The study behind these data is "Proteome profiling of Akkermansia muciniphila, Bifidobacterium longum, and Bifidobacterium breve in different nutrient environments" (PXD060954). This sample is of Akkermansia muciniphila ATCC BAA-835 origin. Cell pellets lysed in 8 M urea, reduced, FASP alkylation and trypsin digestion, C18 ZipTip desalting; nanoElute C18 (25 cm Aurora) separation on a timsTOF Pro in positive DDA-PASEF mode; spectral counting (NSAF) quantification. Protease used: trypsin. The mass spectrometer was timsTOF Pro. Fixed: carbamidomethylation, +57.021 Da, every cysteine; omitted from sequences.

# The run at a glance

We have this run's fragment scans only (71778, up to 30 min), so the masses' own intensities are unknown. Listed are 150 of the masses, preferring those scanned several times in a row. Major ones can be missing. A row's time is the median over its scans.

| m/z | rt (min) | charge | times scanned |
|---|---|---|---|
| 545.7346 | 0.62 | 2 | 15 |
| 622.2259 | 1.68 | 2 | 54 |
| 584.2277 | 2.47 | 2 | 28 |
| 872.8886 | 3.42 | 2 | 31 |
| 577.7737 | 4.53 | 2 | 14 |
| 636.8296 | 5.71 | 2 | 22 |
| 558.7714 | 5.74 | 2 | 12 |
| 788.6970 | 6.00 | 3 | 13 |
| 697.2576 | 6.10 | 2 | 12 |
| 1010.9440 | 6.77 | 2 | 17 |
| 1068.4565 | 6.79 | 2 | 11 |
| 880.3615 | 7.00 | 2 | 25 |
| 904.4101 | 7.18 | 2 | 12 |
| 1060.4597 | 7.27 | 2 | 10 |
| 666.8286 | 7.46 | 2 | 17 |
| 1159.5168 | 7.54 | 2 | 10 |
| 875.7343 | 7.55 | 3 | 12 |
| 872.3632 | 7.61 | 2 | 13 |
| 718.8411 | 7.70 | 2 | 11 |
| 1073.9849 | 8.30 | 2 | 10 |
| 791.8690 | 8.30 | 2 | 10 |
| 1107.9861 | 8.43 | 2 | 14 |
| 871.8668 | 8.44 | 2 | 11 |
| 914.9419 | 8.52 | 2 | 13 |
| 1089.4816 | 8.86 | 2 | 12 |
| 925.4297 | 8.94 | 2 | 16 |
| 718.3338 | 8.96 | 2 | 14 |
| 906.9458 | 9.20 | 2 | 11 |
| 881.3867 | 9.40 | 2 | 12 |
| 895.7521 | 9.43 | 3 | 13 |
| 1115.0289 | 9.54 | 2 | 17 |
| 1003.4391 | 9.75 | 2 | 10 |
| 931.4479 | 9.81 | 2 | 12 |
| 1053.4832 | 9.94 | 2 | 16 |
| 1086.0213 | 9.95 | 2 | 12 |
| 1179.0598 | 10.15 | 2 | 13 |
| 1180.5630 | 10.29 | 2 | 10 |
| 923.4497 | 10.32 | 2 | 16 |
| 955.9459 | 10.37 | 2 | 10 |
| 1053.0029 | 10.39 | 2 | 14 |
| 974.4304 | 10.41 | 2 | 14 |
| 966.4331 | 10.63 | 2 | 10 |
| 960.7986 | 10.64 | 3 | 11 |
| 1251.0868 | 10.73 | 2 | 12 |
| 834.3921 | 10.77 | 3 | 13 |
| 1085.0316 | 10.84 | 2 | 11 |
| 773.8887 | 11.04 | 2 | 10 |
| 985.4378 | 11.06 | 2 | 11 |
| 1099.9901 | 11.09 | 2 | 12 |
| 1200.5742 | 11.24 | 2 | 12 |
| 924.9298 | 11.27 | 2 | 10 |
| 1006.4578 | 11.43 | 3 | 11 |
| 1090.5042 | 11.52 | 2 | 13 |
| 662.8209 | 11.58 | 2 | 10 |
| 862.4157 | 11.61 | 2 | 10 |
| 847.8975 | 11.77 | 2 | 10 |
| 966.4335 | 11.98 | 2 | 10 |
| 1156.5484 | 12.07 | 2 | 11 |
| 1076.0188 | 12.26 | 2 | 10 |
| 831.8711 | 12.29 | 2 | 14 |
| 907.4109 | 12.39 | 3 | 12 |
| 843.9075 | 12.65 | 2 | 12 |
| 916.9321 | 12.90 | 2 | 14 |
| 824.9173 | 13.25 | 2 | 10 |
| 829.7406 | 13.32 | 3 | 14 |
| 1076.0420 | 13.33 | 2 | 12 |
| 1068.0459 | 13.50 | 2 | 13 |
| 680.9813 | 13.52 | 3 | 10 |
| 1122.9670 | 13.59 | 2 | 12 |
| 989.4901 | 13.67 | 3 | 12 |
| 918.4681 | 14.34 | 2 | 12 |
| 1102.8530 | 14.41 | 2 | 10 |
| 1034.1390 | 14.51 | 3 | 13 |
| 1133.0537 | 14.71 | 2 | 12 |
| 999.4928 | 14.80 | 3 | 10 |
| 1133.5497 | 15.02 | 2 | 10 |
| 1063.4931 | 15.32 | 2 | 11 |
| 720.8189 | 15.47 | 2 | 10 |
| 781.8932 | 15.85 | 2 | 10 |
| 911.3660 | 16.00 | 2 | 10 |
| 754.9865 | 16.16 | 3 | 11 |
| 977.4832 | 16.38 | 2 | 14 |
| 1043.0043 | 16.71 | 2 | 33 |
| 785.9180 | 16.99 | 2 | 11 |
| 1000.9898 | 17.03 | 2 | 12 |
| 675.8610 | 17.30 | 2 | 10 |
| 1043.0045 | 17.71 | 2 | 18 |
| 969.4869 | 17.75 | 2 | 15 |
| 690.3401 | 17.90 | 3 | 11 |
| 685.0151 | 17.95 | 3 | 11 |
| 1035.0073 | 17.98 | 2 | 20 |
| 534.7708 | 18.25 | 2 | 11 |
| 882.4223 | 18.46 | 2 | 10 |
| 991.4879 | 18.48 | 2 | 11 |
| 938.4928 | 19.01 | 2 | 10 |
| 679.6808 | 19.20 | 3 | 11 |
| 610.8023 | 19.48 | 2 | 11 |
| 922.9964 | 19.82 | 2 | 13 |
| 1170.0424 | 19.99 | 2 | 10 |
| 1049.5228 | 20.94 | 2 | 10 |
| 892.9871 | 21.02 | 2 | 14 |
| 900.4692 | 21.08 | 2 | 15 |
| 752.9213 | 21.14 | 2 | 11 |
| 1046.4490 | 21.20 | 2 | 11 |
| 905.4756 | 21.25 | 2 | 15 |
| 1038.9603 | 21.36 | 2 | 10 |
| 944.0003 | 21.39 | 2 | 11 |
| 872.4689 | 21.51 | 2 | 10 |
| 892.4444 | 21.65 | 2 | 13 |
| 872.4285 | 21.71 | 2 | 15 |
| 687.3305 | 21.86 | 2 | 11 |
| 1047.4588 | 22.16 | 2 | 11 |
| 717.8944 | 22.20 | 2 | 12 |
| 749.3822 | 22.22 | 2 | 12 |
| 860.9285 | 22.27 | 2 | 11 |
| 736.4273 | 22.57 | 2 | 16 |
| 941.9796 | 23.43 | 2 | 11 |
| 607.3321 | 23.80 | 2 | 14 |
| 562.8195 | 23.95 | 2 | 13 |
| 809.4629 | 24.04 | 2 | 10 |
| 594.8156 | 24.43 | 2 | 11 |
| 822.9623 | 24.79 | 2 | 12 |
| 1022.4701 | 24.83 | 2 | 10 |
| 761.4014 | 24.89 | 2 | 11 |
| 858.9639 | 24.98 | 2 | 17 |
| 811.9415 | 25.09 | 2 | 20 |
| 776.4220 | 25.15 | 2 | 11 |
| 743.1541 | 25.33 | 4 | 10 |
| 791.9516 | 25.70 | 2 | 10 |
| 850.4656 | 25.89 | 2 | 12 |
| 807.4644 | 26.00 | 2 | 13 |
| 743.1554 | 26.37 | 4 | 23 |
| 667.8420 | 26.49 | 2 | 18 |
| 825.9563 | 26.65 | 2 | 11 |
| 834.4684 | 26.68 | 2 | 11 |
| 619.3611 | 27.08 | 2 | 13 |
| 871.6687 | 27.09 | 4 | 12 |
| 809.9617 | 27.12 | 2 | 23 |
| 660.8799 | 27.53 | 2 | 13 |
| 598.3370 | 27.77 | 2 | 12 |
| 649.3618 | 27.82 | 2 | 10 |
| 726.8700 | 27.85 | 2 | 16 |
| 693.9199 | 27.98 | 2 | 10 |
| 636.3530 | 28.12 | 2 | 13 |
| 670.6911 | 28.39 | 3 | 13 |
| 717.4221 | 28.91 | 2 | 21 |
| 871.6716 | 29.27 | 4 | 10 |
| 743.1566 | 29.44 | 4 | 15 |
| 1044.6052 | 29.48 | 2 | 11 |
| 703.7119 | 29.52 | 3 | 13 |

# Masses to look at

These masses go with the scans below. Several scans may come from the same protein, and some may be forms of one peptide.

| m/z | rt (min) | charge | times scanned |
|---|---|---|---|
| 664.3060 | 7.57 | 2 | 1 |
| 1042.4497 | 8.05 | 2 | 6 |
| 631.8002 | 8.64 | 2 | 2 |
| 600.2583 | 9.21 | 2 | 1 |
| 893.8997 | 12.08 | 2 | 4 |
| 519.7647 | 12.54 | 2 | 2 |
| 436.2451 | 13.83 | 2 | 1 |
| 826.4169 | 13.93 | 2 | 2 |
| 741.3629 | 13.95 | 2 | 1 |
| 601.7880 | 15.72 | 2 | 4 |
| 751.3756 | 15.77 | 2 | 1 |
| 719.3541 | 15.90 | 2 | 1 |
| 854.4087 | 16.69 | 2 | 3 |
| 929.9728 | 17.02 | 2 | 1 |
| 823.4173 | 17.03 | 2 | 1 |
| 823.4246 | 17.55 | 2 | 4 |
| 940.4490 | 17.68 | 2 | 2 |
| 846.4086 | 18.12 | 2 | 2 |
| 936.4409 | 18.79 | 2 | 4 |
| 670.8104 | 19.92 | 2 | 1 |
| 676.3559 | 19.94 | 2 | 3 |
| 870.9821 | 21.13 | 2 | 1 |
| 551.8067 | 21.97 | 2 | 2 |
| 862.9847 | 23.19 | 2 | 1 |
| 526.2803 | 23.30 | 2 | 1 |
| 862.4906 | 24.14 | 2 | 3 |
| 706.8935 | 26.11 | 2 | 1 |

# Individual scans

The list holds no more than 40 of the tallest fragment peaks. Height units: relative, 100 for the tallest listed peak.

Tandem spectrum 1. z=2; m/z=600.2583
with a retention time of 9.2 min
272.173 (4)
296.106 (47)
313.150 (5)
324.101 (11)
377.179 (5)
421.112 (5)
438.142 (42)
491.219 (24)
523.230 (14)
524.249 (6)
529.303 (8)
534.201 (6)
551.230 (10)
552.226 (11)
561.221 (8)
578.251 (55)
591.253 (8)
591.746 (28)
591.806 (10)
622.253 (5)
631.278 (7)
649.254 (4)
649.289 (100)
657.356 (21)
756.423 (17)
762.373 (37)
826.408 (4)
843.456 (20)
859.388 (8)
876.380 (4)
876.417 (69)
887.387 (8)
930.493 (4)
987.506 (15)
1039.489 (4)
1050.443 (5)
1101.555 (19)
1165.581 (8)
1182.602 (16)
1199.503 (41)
Assignment: CYNLASNSDR (99%)
Peak labels: 296.106: a2, 324.101: b2, 377.179: y3, 421.112: b3-17, 438.142: b3, 491.219: y4, 523.230: a4, 534.201: b4-17, 551.230: b4, 561.221: y5-17, 578.251: y5, 591.253: parent-18(2+), 591.746: parent-17(2+), 631.278: y6-18, 649.289: y6, 762.373: y7, 859.388: y8-17, 876.417: y8, 1039.489: y9, 1199.503: parent
Probably co-isolated: VNGSSVQVEGPK (2+, m/z 600.81): 657.356: y6, 756.423: y7, 843.456: y8, 930.493: y9, 987.506: y10, 1101.555: y11

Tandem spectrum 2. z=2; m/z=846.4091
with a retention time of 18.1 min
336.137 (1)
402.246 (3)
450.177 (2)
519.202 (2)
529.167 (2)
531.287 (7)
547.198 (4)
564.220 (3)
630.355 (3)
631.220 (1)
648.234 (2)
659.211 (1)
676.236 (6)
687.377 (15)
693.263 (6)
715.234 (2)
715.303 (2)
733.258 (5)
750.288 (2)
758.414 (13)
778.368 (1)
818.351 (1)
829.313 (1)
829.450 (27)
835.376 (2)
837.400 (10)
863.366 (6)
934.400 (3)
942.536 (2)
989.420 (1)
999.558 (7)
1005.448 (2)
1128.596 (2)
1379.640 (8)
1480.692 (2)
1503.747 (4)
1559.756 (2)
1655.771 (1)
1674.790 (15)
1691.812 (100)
Assignment: MGFNNEGIAAGVENIR (99%)
Peak labels: 336.137: b3, 402.246: y3, 450.177: b4, 531.287: y4, 547.198: b5-17, 564.220: b5, 630.355: y5, 676.236: b6-17, 687.377: y6, 693.263: b6, 733.258: b7-17, 750.288: b7, 758.414: y7, 829.450: y8, 835.376: a8, 837.400: parent-18(2+), 863.366: b8, 934.400: b9, 942.536: y9, 999.558: y10, 1005.448: b10, 1128.596: y11, 1503.747: y14, 1691.812: parent

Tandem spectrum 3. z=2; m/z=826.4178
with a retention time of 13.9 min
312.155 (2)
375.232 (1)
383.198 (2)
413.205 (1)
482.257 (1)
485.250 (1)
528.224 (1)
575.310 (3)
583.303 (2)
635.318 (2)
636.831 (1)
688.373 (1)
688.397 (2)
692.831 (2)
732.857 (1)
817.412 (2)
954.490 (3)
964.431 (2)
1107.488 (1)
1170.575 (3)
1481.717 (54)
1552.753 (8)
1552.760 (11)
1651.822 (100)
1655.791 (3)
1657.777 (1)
Assignment: VAPDVTDEHIAELSR (99%)
Peak labels: 312.155: int(PDV), 375.232: y3, 383.198: b4, 482.257: b5, 528.224: int(PDVTD), 575.310: y5, 583.303: b6, 635.318: y11(2+), 688.397: y6, 692.831: y12(2+), 732.857: y13-17(2+), 817.412: parent-18(2+), 954.490: y8, 964.431: b9, 1170.575: y10, 1481.717: y13, 1552.760: y14, 1651.822: parent

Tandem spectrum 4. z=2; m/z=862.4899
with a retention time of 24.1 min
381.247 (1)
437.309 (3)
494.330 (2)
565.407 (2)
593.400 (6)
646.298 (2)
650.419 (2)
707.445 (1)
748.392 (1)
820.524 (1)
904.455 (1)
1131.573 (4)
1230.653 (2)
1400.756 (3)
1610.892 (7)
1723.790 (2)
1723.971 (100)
Assignment: IPIIGVGGIMNGVDAVAK (90%)
Peak labels: 381.247: int(PIIG), 437.309: b4, 494.330: b5, 565.407: a6, 593.400: b6, 650.419: b7, 707.445: b8, 820.524: b9, 904.455: y9, 1131.573: y12, 1230.653: y13, 1400.756: y15, 1610.892: y17, 1723.971: parent

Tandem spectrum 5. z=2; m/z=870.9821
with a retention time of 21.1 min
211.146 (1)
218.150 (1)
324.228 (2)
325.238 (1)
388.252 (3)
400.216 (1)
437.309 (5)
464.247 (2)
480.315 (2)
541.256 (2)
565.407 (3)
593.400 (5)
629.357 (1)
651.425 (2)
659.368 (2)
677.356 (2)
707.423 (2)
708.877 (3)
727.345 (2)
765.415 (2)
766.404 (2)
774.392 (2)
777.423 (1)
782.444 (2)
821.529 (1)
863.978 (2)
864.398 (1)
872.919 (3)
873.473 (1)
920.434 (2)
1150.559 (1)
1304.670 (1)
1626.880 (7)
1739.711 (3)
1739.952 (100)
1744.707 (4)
Assignment: IPIIGVGGIM(ox)NGVDAVAK at M+1 (60%) or IPIIGVGGIM(ox)N(deam)GVDAVAK (30%)
The 1 Da shift has two readings: isotope or deamidation.
Peak labels under the best match: 211.146: b2, 218.150: y2, 324.228: b3, 388.252: y4, 437.309: b4, 565.407: a6, 593.400: b6, 659.368: y7, 708.877: y15(2+), 765.415: y16(2+), 920.434: y9, 1626.880: y17

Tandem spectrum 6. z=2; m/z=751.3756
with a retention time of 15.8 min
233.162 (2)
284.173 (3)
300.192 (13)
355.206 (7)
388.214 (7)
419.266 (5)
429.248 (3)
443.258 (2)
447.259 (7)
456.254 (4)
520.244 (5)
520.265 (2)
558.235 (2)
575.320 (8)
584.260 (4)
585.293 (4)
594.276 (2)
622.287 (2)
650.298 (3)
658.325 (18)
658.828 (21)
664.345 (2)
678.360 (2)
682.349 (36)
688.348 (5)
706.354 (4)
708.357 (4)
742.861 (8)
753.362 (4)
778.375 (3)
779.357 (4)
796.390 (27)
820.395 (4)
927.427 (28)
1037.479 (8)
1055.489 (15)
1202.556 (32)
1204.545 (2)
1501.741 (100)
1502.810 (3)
Assignment: SVLFQMNPETAHK (99%)
Peak labels: 284.173: y2, 300.192: b3, 355.206: y3, 419.266: a4, 429.248: b4-18, 447.259: b4, 456.254: y4, 575.320: b5, 585.293: y5, 658.325: y11(2+), 658.828: y11(2+)+i, 664.345: y6-18, 678.360: a6, 682.349: y6, 688.348: b6-18, 706.354: b6, 742.861: parent-17(2+), 778.375: y7-18, 779.357: y7-17, 796.390: y7, 820.395: b7, 927.427: y8, 1037.479: y9-18, 1055.489: y9, 1202.556: y10, 1501.741: parent

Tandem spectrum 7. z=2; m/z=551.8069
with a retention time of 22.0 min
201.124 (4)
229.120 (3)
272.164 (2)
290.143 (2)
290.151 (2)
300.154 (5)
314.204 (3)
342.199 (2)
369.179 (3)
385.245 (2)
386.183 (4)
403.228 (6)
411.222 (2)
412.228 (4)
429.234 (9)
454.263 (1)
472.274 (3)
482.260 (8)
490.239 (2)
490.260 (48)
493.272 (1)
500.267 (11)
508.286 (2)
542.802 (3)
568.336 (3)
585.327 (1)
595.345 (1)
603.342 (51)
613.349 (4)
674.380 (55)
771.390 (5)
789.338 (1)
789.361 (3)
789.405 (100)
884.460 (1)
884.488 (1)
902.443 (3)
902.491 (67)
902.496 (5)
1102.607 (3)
Assignment: SLLDALSLDR (99%)
Peak labels: 201.124: b2, 290.143: y2, 300.154: int(LDA), 314.204: b3, 342.199: int(LLD), 385.245: int(ALSL), 403.228: y3, 411.222: b4-18, 429.234: b4, 472.274: a5, 482.260: b5-18, 490.260: y4, 500.267: b5, 508.286: y9(2+), 542.802: parent-18(2+), 585.327: y5-18, 595.345: b6-18, 603.342: y5, 613.349: b6, 674.380: y6, 771.390: y7-18, 789.405: y7, 884.488: y8-18, 902.496: y8, 1102.607: parent

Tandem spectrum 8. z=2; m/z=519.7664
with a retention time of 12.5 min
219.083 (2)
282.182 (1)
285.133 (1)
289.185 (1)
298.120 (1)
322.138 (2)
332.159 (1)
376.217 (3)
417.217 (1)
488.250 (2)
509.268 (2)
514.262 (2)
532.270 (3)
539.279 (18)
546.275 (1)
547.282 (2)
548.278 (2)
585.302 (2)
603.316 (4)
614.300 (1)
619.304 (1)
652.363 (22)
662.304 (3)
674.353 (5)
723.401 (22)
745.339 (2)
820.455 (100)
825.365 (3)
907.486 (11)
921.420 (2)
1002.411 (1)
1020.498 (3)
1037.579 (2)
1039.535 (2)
Assignment: MSPALYSAAK (99%)
Peak labels: 219.083: b2, 282.182: int(PAL), 289.185: y3, 298.120: b3-18, 322.138: int(YSA), 376.217: y4, 532.270: int(PALYS), 539.279: y5, 652.363: y6, 723.401: y7, 820.455: y8, 907.486: y9

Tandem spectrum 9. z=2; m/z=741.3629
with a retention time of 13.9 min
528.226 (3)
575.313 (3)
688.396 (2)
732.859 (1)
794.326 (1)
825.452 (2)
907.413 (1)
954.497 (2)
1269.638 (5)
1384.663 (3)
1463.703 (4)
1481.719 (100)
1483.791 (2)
Against scan 3, this peptide measures about 170.11 Da lighter. The peaks in common include scan 3's y5, y6 and y8. Moved by the same mass: scan 3's b9 to 794.326 (b7 here).
Assignment: PDVTDEHIAELSR (99%)
Peak labels: 528.226: b5, 575.313: y5, 688.396: y6, 794.326: b7, 825.452: y7, 907.413: b8, 954.497: y8, 1269.638: y11, 1384.663: y12, 1481.719: parent

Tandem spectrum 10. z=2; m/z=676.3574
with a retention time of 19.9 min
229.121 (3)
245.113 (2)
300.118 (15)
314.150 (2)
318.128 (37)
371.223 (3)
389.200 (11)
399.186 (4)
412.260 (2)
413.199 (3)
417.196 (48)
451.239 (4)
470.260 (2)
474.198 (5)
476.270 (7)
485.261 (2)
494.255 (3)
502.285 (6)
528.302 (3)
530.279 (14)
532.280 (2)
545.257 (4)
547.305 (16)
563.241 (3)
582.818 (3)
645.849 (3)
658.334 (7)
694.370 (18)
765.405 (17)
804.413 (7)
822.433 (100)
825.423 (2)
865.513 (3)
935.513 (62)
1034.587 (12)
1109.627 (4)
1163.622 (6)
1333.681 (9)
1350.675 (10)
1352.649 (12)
Assignment: STEVIGAFASELK (99%)
Peak labels: 300.118: b3-18, 318.128: b3, 371.223: y3-18, 389.200: a4, 399.186: b4-18, 417.196: b4, 476.270: y4, 502.285: a5, 530.279: b5, 547.305: y5, 658.334: b7, 694.370: y6, 765.405: y7, 804.413: y8-18, 822.433: y8, 935.513: y9, 1034.587: y10, 1163.622: y11

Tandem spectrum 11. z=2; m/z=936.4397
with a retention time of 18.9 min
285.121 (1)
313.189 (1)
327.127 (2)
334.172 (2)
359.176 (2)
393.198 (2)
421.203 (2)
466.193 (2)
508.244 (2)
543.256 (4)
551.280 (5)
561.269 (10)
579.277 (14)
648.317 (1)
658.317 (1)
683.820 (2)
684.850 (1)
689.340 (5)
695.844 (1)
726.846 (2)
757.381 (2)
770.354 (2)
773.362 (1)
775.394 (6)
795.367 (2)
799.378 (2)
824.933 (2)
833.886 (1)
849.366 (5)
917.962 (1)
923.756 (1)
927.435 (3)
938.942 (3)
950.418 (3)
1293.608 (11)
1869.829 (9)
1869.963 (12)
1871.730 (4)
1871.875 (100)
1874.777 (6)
Assignment: YGLSSAPVFTCPAGASMR (99%)
Peak labels: 334.172: b3, 393.198: y3, 421.203: b4, 508.244: b5, 551.280: a6, 561.269: b6-18, 579.277: b6, 658.317: b7-18, 689.340: y7, 757.381: b8-18, 775.394: b8, 849.366: y8, 927.435: parent-18(2+), 950.418: y9, 1293.608: y12, 1871.875: parent

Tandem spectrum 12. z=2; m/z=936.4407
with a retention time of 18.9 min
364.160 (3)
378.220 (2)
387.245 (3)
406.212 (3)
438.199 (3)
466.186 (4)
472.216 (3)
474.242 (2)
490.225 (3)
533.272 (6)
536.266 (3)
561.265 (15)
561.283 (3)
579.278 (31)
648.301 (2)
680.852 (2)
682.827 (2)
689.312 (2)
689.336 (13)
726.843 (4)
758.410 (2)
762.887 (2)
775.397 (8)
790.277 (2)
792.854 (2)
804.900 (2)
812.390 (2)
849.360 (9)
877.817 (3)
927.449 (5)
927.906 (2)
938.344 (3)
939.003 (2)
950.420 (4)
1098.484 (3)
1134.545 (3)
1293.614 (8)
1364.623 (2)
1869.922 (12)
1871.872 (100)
Same precursor as scan 11 and at about the same time. The peaks in common include scan 11's b6, b8, y7, y8, y9 and y12.
Assignment: YGLSSAPVFTCPAGASMR (90%)
Peak labels: 490.225: b5-18, 561.265: b6-18, 579.278: b6, 682.827: y13(2+), 689.336: y7, 775.397: b8, 849.360: y8, 927.449: parent-18(2+), 950.420: y9, 1293.614: y12, 1364.623: y13, 1871.872: parent

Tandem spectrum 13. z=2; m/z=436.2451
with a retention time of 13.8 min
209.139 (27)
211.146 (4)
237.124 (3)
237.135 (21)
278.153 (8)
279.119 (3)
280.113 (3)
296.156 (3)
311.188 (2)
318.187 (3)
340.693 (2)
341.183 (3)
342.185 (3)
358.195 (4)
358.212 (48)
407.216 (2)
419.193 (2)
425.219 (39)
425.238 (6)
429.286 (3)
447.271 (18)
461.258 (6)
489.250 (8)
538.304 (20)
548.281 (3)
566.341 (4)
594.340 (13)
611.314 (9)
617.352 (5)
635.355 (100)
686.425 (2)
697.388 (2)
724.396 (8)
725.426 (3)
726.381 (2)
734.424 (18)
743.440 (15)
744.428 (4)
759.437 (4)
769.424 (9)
Assignment: HVPIFMK (99%)
Peak labels: 209.139: a2, 237.135: b2, 278.153: y2, 318.187: y5(2+), 358.212: int(PIF), 425.219: y3, 447.271: b4, 489.250: int(PIFM), 538.304: y4, 566.341: a5, 594.340: b5, 635.355: y5, 734.424: y6

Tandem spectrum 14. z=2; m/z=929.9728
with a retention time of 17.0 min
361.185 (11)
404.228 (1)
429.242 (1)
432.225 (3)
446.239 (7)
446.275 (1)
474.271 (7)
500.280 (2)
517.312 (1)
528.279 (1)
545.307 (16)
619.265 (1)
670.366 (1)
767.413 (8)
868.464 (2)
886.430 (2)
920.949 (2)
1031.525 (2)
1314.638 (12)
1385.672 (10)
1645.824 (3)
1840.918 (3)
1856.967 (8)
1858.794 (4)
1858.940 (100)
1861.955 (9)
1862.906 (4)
Assignment: VNFIAPADYTPGSHLTR (99%)
Peak labels: 361.185: b3, 446.239: int(NFIA), 446.275: a4, 474.271: b4, 517.312: a5, 528.279: b5-17, 545.307: b5, 670.366: y6, 767.413: y7, 868.464: y8, 1031.525: y9, 1314.638: y12, 1385.672: y13, 1645.824: y15, 1858.940: parent

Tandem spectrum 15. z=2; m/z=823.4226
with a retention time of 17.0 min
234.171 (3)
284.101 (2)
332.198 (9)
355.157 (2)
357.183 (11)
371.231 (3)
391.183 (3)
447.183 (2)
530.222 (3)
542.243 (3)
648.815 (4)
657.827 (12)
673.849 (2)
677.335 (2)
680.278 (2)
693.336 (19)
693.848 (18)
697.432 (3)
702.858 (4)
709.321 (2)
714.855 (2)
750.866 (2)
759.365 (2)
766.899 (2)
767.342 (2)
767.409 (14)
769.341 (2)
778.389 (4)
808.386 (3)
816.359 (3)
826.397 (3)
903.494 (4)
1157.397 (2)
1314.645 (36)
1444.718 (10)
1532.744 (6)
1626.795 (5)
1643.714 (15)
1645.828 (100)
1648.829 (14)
Assignment: FIAPADYTPGSHLTR (40%)
Peak labels: 332.198: b3, 648.815: y12-18(2+), 657.827: y12(2+), 693.336: y13(2+), 767.409: y7, 778.389: b7, 1314.645: y12, 1645.828: parent

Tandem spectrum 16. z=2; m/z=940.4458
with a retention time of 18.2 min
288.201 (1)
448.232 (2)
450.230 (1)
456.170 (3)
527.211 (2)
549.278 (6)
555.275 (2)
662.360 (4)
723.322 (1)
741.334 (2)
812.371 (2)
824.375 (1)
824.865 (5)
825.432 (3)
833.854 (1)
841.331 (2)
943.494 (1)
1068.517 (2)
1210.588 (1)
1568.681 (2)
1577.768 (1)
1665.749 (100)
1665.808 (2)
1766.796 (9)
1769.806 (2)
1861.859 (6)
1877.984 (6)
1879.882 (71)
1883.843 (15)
Assignment: ITPNEDAAQDYLTCLR (99%)
Peak labels: 288.201: y2, 448.232: y3, 456.170: int(PNED), 527.211: int(PNEDA), 549.278: y4, 555.275: b5, 662.360: y5, 723.322: b7-18, 741.334: b7, 812.371: b8, 824.375: y14-18(2+), 824.865: y14-17(2+), 825.432: y6, 1068.517: y8, 1210.588: y10, 1568.681: y13, 1665.749: y14, 1766.796: y15, 1879.882: parent

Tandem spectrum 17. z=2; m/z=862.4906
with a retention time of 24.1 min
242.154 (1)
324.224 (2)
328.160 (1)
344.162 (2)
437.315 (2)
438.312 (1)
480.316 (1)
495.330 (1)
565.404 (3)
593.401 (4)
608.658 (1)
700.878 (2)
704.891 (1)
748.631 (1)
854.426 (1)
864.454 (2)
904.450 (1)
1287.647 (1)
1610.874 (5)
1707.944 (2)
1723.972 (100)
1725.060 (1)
The same precursor as scan 4 and at about the same time. The peaks in common include scan 4's b4, b6, y9 and y17.
Assignment: IPIIGVGGIMNGVDAVAK (90%)
Peak labels: 324.224: b3, 437.315: b4, 565.404: a6, 593.401: b6, 700.878: y15(2+), 904.450: y9, 1287.647: y14, 1610.874: y17, 1723.972: parent

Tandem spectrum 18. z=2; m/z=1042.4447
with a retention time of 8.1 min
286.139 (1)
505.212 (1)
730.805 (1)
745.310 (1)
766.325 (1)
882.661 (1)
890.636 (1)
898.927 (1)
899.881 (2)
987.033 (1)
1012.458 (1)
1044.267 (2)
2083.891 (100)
Assignment: no confident match

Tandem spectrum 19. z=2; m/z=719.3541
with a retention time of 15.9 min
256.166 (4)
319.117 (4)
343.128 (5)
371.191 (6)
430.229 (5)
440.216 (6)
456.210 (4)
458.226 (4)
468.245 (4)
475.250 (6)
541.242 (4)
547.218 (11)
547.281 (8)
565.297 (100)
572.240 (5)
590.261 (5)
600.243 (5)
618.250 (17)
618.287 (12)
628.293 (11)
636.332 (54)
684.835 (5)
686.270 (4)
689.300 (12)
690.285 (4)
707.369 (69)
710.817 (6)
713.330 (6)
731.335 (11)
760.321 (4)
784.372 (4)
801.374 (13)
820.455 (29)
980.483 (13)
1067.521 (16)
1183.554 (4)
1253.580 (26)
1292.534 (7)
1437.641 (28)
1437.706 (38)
Assignment: ALADSCIAAPSFSK (99%)
Peak labels: 256.166: b3, 371.191: b4, 430.229: a5, 440.216: b5-18, 458.226: b5, 468.245: y4, 547.281: y5-18, 565.297: y5, 590.261: a6, 600.243: b6-18, 618.250: b6, 618.287: y12-18(2+), 636.332: y6, 707.369: y7, 713.330: b7-18, 731.335: b7, 784.372: b8-18, 820.455: y8, 980.483: y9, 1067.521: y10, 1253.580: y12, 1437.706: parent

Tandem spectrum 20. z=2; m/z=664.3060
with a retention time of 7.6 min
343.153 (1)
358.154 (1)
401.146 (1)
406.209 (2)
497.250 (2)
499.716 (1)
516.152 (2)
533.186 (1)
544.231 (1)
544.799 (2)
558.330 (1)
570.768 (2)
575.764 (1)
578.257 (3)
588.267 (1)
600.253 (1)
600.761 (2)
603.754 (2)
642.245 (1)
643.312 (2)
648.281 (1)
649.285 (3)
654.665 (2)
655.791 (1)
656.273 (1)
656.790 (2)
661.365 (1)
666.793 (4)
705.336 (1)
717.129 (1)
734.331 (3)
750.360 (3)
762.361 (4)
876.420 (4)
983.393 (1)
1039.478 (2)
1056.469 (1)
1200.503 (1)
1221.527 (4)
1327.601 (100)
Against scan 1, this peptide measures about 128.10 Da heavier. Recurring here: scan 1's y5, y6, y7, y8 and y9.
Assignment: KCYNLASNSDR (90%)
Peak labels: 578.257: y5, 600.253: y10(2+), 649.285: y6, 655.791: parent-17(2+), 750.360: b6, 762.361: y7, 876.420: y8, 1039.478: y9, 1327.601: parent

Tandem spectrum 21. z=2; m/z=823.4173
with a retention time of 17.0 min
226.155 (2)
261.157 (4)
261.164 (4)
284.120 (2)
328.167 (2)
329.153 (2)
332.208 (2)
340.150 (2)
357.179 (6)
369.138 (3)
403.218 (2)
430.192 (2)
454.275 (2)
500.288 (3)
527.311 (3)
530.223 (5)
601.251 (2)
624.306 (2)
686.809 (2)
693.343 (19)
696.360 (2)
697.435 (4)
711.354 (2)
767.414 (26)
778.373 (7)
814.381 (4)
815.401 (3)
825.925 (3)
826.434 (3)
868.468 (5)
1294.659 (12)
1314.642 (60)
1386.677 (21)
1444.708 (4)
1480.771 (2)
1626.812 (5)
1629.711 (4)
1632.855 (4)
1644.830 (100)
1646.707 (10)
Relative to scan 14, the neutral mass is about 213.11 Da lighter. Shared peaks include scan 14's y7, y8 and y12. Moved by the same mass: that scan's b4 to 261.157 (b2 here).
Assignment: FIAPADYTPGSHLTR (75%)
Peak labels: 261.157: b2, 500.288: b5, 693.343: y13(2+), 767.414: y7, 778.373: b7, 868.468: y8, 1314.642: y12, 1480.771: y14-18

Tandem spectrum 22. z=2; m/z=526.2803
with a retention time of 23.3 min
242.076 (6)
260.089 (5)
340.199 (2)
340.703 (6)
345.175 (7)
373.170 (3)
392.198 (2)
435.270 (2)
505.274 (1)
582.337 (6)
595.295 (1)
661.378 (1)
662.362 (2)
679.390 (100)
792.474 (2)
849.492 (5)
Assignment: DSGIPFFLR (99%)
Peak labels: 242.076: b3-18, 260.089: b3, 340.199: y5(2+), 345.175: a4, 373.170: b4, 392.198: int(PFF), 435.270: y3, 582.337: y4, 662.362: y5-17, 679.390: y5, 792.474: y6, 849.492: y7

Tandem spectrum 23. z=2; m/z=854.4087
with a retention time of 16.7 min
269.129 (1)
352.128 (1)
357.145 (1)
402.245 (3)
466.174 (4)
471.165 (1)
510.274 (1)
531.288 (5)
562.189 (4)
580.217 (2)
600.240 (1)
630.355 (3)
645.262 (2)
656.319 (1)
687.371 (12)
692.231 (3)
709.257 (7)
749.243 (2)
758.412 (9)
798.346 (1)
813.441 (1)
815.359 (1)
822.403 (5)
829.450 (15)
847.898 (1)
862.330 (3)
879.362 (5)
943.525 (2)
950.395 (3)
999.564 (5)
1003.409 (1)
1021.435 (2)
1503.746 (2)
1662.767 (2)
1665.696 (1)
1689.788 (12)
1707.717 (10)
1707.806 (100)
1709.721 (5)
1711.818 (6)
Against scan 2, this peptide measures about 16.00 Da heavier. Shared peaks include scan 2's y3, y4, y5, y6, y7, y8, y10 and y14. Moved by the same mass: that scan's b3 to 352.128, b4 to 466.174, b5 to 580.217, b6 to 709.257, b8 to 879.362.
Assignment: M(ox)GFNNEGIAAGVENIR (99%)
Peak labels: 352.128: b3, 402.245: y3, 466.174: b4, 531.288: y4, 580.217: b5, 630.355: y5, 645.262: b6-64, 687.371: y6, 692.231: b6-17, 709.257: b6, 749.243: b7-17, 758.412: y7, 815.359: b8-64, 822.403: parent-64(2+), 829.450: y8, 862.330: b8-17, 879.362: b8, 950.395: b9, 999.564: y10, 1003.409: b10-18, 1021.435: b10, 1503.746: y14, 1707.806: parent

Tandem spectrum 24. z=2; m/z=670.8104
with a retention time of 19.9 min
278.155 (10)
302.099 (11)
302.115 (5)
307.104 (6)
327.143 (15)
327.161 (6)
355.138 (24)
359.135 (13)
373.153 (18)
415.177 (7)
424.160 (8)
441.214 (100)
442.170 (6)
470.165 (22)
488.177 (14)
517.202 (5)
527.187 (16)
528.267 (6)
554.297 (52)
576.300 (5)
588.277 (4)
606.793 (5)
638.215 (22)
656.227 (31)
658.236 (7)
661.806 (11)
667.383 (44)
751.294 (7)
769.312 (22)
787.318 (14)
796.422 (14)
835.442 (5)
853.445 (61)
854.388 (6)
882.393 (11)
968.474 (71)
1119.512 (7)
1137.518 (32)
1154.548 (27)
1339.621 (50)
Assignment: EGWDGELIYMK (99%)
Peak labels: 278.155: y2, 302.099: int(DGE), 355.138: b3-18, 359.135: int(GWD), 373.153: b3, 415.177: int(DGEL), 441.214: y3, 470.165: b4-18, 488.177: b4, 527.187: b5-18, 554.297: y4, 656.227: b6-18, 661.806: parent-18(2+), 667.383: y5, 769.312: b7-18, 787.318: b7, 796.422: y6, 835.442: y7-18, 853.445: y7, 882.393: b8-18, 968.474: y8, 1137.518: y9-17, 1154.548: y9

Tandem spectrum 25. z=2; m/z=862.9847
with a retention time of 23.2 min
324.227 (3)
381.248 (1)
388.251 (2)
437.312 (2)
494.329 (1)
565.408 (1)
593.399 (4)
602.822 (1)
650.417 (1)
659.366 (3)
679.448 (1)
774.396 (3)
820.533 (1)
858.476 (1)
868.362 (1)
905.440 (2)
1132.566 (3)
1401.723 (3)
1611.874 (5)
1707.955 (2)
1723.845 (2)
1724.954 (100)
Relative to scan 17, this peptide measures about 0.99 Da heavier. Recurring here: scan 17's b3, b4 and b6. Moved by the same mass: scan 17's y9 to 905.440, y17 to 1611.874.
Assignment: IPIIGVGGIMN(deam)GVDAVAK (98%)
Peak labels: 324.227: b3, 381.248: int(PIIG), 388.251: y4, 437.312: b4, 494.329: b5, 565.408: a6, 593.399: b6, 650.417: b7, 659.366: y7, 774.396: y8, 820.533: b9, 905.440: y9, 1132.566: y12, 1401.723: y15, 1611.874: y17, 1724.954: parent

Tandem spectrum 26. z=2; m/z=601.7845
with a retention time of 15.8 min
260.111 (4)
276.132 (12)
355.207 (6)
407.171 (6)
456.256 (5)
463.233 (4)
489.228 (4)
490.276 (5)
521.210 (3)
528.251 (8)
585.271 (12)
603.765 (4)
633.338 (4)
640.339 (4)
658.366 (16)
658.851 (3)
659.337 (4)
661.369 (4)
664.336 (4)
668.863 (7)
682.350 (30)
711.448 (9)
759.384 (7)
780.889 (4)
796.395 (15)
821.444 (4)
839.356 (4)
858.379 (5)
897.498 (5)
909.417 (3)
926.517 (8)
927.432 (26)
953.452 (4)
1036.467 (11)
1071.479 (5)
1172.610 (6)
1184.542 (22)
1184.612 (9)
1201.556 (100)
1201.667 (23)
Relative to scan 6, the neutral mass is about 299.18 Da lighter. Shared peaks include that scan's y3, y4, y6, y7 and y8. Moved by the same mass: that scan's b5 to 276.132 (b2 here), b6 to 407.171 (b3 here), b7 to 521.210 (b4 here).
Assignment: FQMNPETAHK (99%)
Peak labels: 276.132: b2, 355.207: y3, 407.171: b3, 456.256: y4, 521.210: b4, 528.251: y9(2+), 664.336: y6-18, 682.350: y6, 796.395: y7, 909.417: y8-18, 927.432: y8

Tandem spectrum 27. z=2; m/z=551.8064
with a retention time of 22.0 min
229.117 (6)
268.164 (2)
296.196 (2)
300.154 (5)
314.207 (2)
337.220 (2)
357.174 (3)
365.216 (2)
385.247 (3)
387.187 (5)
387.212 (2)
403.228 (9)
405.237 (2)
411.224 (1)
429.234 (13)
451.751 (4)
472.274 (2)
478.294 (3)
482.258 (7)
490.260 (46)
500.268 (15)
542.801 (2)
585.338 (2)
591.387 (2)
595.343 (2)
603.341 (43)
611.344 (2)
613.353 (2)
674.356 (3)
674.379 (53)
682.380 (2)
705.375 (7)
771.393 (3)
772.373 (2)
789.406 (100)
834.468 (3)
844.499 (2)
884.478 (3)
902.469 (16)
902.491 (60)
Same precursor as scan 7 and at about the same time. The peaks in common include scan 7's b5, b6, y3, y4, y5, y6, y7 and y8.
Assignment: SLLDALSLDR (99%)
Peak labels: 229.117: int(LD), 296.196: b3-18, 300.154: int(LDA), 314.207: b3, 387.187: int(DALS), 403.228: y3, 411.224: b4-18, 429.234: b4, 451.751: y8(2+), 472.274: a5, 482.258: b5-18, 490.260: y4, 500.268: b5, 542.801: parent-18(2+), 585.338: y5-18, 595.343: b6-18, 603.341: y5, 613.353: b6, 674.379: y6, 682.380: b7-18, 771.393: y7-18, 772.373: y7-17, 789.406: y7, 884.478: y8-18, 902.491: y8

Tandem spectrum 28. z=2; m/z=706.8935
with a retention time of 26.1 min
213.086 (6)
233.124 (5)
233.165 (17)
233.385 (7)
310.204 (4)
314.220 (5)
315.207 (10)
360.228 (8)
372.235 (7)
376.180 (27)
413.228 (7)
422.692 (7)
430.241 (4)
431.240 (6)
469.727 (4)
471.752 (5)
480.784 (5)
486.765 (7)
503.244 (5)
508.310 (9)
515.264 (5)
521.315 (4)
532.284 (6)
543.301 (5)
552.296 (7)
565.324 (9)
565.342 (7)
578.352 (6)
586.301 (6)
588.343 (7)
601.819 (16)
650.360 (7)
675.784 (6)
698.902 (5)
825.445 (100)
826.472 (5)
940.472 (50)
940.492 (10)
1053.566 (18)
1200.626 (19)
Assignment: LVFLDPYGTLFK (99%)
Peak labels: 213.086: int(DP), 360.228: b3, 413.228: y7(2+), 508.310: y4, 565.342: y5, 588.343: b5, 650.360: y11(2+), 825.445: y7, 940.472: y8, 1053.566: y9, 1200.626: y10

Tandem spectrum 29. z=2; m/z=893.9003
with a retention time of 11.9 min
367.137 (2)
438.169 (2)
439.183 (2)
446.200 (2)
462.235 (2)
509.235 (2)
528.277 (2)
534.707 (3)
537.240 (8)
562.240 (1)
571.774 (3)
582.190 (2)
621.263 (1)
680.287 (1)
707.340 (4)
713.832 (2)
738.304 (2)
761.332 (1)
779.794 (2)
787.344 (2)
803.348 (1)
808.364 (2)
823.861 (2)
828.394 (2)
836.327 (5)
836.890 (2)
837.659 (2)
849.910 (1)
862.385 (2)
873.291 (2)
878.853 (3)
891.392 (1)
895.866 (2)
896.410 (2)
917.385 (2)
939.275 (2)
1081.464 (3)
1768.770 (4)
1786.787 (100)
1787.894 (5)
Assignment: no confident match

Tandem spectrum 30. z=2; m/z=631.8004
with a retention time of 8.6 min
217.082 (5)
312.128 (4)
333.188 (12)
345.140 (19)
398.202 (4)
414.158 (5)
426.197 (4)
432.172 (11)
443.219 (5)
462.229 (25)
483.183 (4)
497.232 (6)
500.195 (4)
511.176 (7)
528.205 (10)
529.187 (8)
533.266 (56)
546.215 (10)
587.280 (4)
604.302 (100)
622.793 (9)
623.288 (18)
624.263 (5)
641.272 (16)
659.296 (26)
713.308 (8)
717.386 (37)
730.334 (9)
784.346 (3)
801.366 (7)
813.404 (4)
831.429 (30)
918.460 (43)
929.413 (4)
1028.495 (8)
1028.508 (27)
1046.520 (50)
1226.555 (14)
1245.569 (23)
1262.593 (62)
Assignment: SEQSNLAAETGR (99%)
Peak labels: 217.082: b2, 333.188: y3, 345.140: b3, 414.158: b4-18, 432.172: b4, 462.229: y4, 528.205: b5-18, 529.187: b5-17, 533.266: y5, 546.215: b5, 587.280: y6-17, 604.302: y6, 622.793: parent-18(2+), 623.288: parent-17(2+), 659.296: b6, 713.308: b7-17, 717.386: y7, 730.334: b7, 784.346: b8-17, 801.366: b8, 831.429: y8, 918.460: y9, 1028.508: y10-18, 1046.520: y10, 1262.593: parent

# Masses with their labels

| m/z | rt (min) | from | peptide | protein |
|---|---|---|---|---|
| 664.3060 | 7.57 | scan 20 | KCYNLASNSDR | Haloacid dehalogenase-like hydrolase (B2UPY2) |
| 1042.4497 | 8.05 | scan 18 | unknown | - |
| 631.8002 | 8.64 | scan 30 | SEQSNLAAETGR | pyrD |
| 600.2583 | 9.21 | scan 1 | CYNLASNSDR | Haloacid dehalogenase-like hydrolase (B2UPY2) |
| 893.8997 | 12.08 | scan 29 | unknown | - |
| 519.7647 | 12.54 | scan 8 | MSPALYSAAK | pyrD |
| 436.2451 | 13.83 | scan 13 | HVPIFMK | pyrD |
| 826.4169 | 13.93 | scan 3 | VAPDVTDEHIAELSR | pyrD |
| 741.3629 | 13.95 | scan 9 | PDVTDEHIAELSR | pyrD |
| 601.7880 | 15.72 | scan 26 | FQMNPETAHK | pyrD |
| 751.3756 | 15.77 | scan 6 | SVLFQMNPETAHK | pyrD |
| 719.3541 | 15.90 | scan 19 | ALADSCIAAPSFSK | Haloacid dehalogenase-like hydrolase (B2UPY2) |
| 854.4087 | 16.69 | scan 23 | M(ox)GFNNEGIAAGVENIR | pyrD |
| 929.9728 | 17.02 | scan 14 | VNFIAPADYTPGSHLTR | Haloacid dehalogenase-like hydrolase (B2UPY2) |
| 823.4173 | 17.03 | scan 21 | FIAPADYTPGSHLTR (uncertain) | Haloacid dehalogenase-like hydrolase (B2UPY2), if the peptide is right |
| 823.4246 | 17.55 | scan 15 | FIAPADYTPGSHLTR (only a guess) | Haloacid dehalogenase-like hydrolase (B2UPY2), if the peptide is right |
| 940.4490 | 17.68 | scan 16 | ITPNEDAAQDYLTCLR | pyrD |
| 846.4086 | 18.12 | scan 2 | MGFNNEGIAAGVENIR | pyrD |
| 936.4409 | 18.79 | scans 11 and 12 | YGLSSAPVFTCPAGASMR | Glycosyl transferase group 1 (B2UPJ7) |
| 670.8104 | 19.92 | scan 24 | EGWDGELIYMK | Haloacid dehalogenase-like hydrolase (B2UPY2) |
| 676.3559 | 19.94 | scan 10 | STEVIGAFASELK | pyrD |
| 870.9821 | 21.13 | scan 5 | IPIIGVGGIM(ox)NGVDAVAK at M+1 (uncertain) | pyrD |
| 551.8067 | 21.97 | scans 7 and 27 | SLLDALSLDR | Haloacid dehalogenase-like hydrolase (B2UPY2) |
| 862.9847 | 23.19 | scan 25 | IPIIGVGGIMN(deam)GVDAVAK | pyrD |
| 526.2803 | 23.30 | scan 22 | DSGIPFFLR | Glycosyl transferase group 1 (B2UPJ7) |
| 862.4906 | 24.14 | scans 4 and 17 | IPIIGVGGIMNGVDAVAK | pyrD |
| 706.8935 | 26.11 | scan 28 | LVFLDPYGTLFK | Glycosyl transferase group 1 (B2UPJ7) |

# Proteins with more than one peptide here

- Scans 1, 7, 14, 19, 20, 24 and 27: 6 peptides of Haloacid dehalogenase-like hydrolase (Amuc_0680, B2UPY2). These scans cover residues 50-70, 234-261 and 281-294 of its 294 residues. Scans 15 and 21 may belong here too.
- Scans 2, 3, 4, 5, 6, 8, 9, 10, 13, 16, 17, 23, 25, 26 and 30: 11 peptides of Dihydroorotate dehydrogenase (quinone) (pyrD, B2UNA2). These scans cover residues 1-23, 116-131, 149-164, 203-236, 279-291 and 294-311 of its 348 residues.
- Scans 11, 12, 22 and 28: 3 peptides of Glycosyl transferase group 1 (Amuc_0637, B2UPJ7). These scans cover residues 88-96, 144-155 and 191-208 of its 386 residues.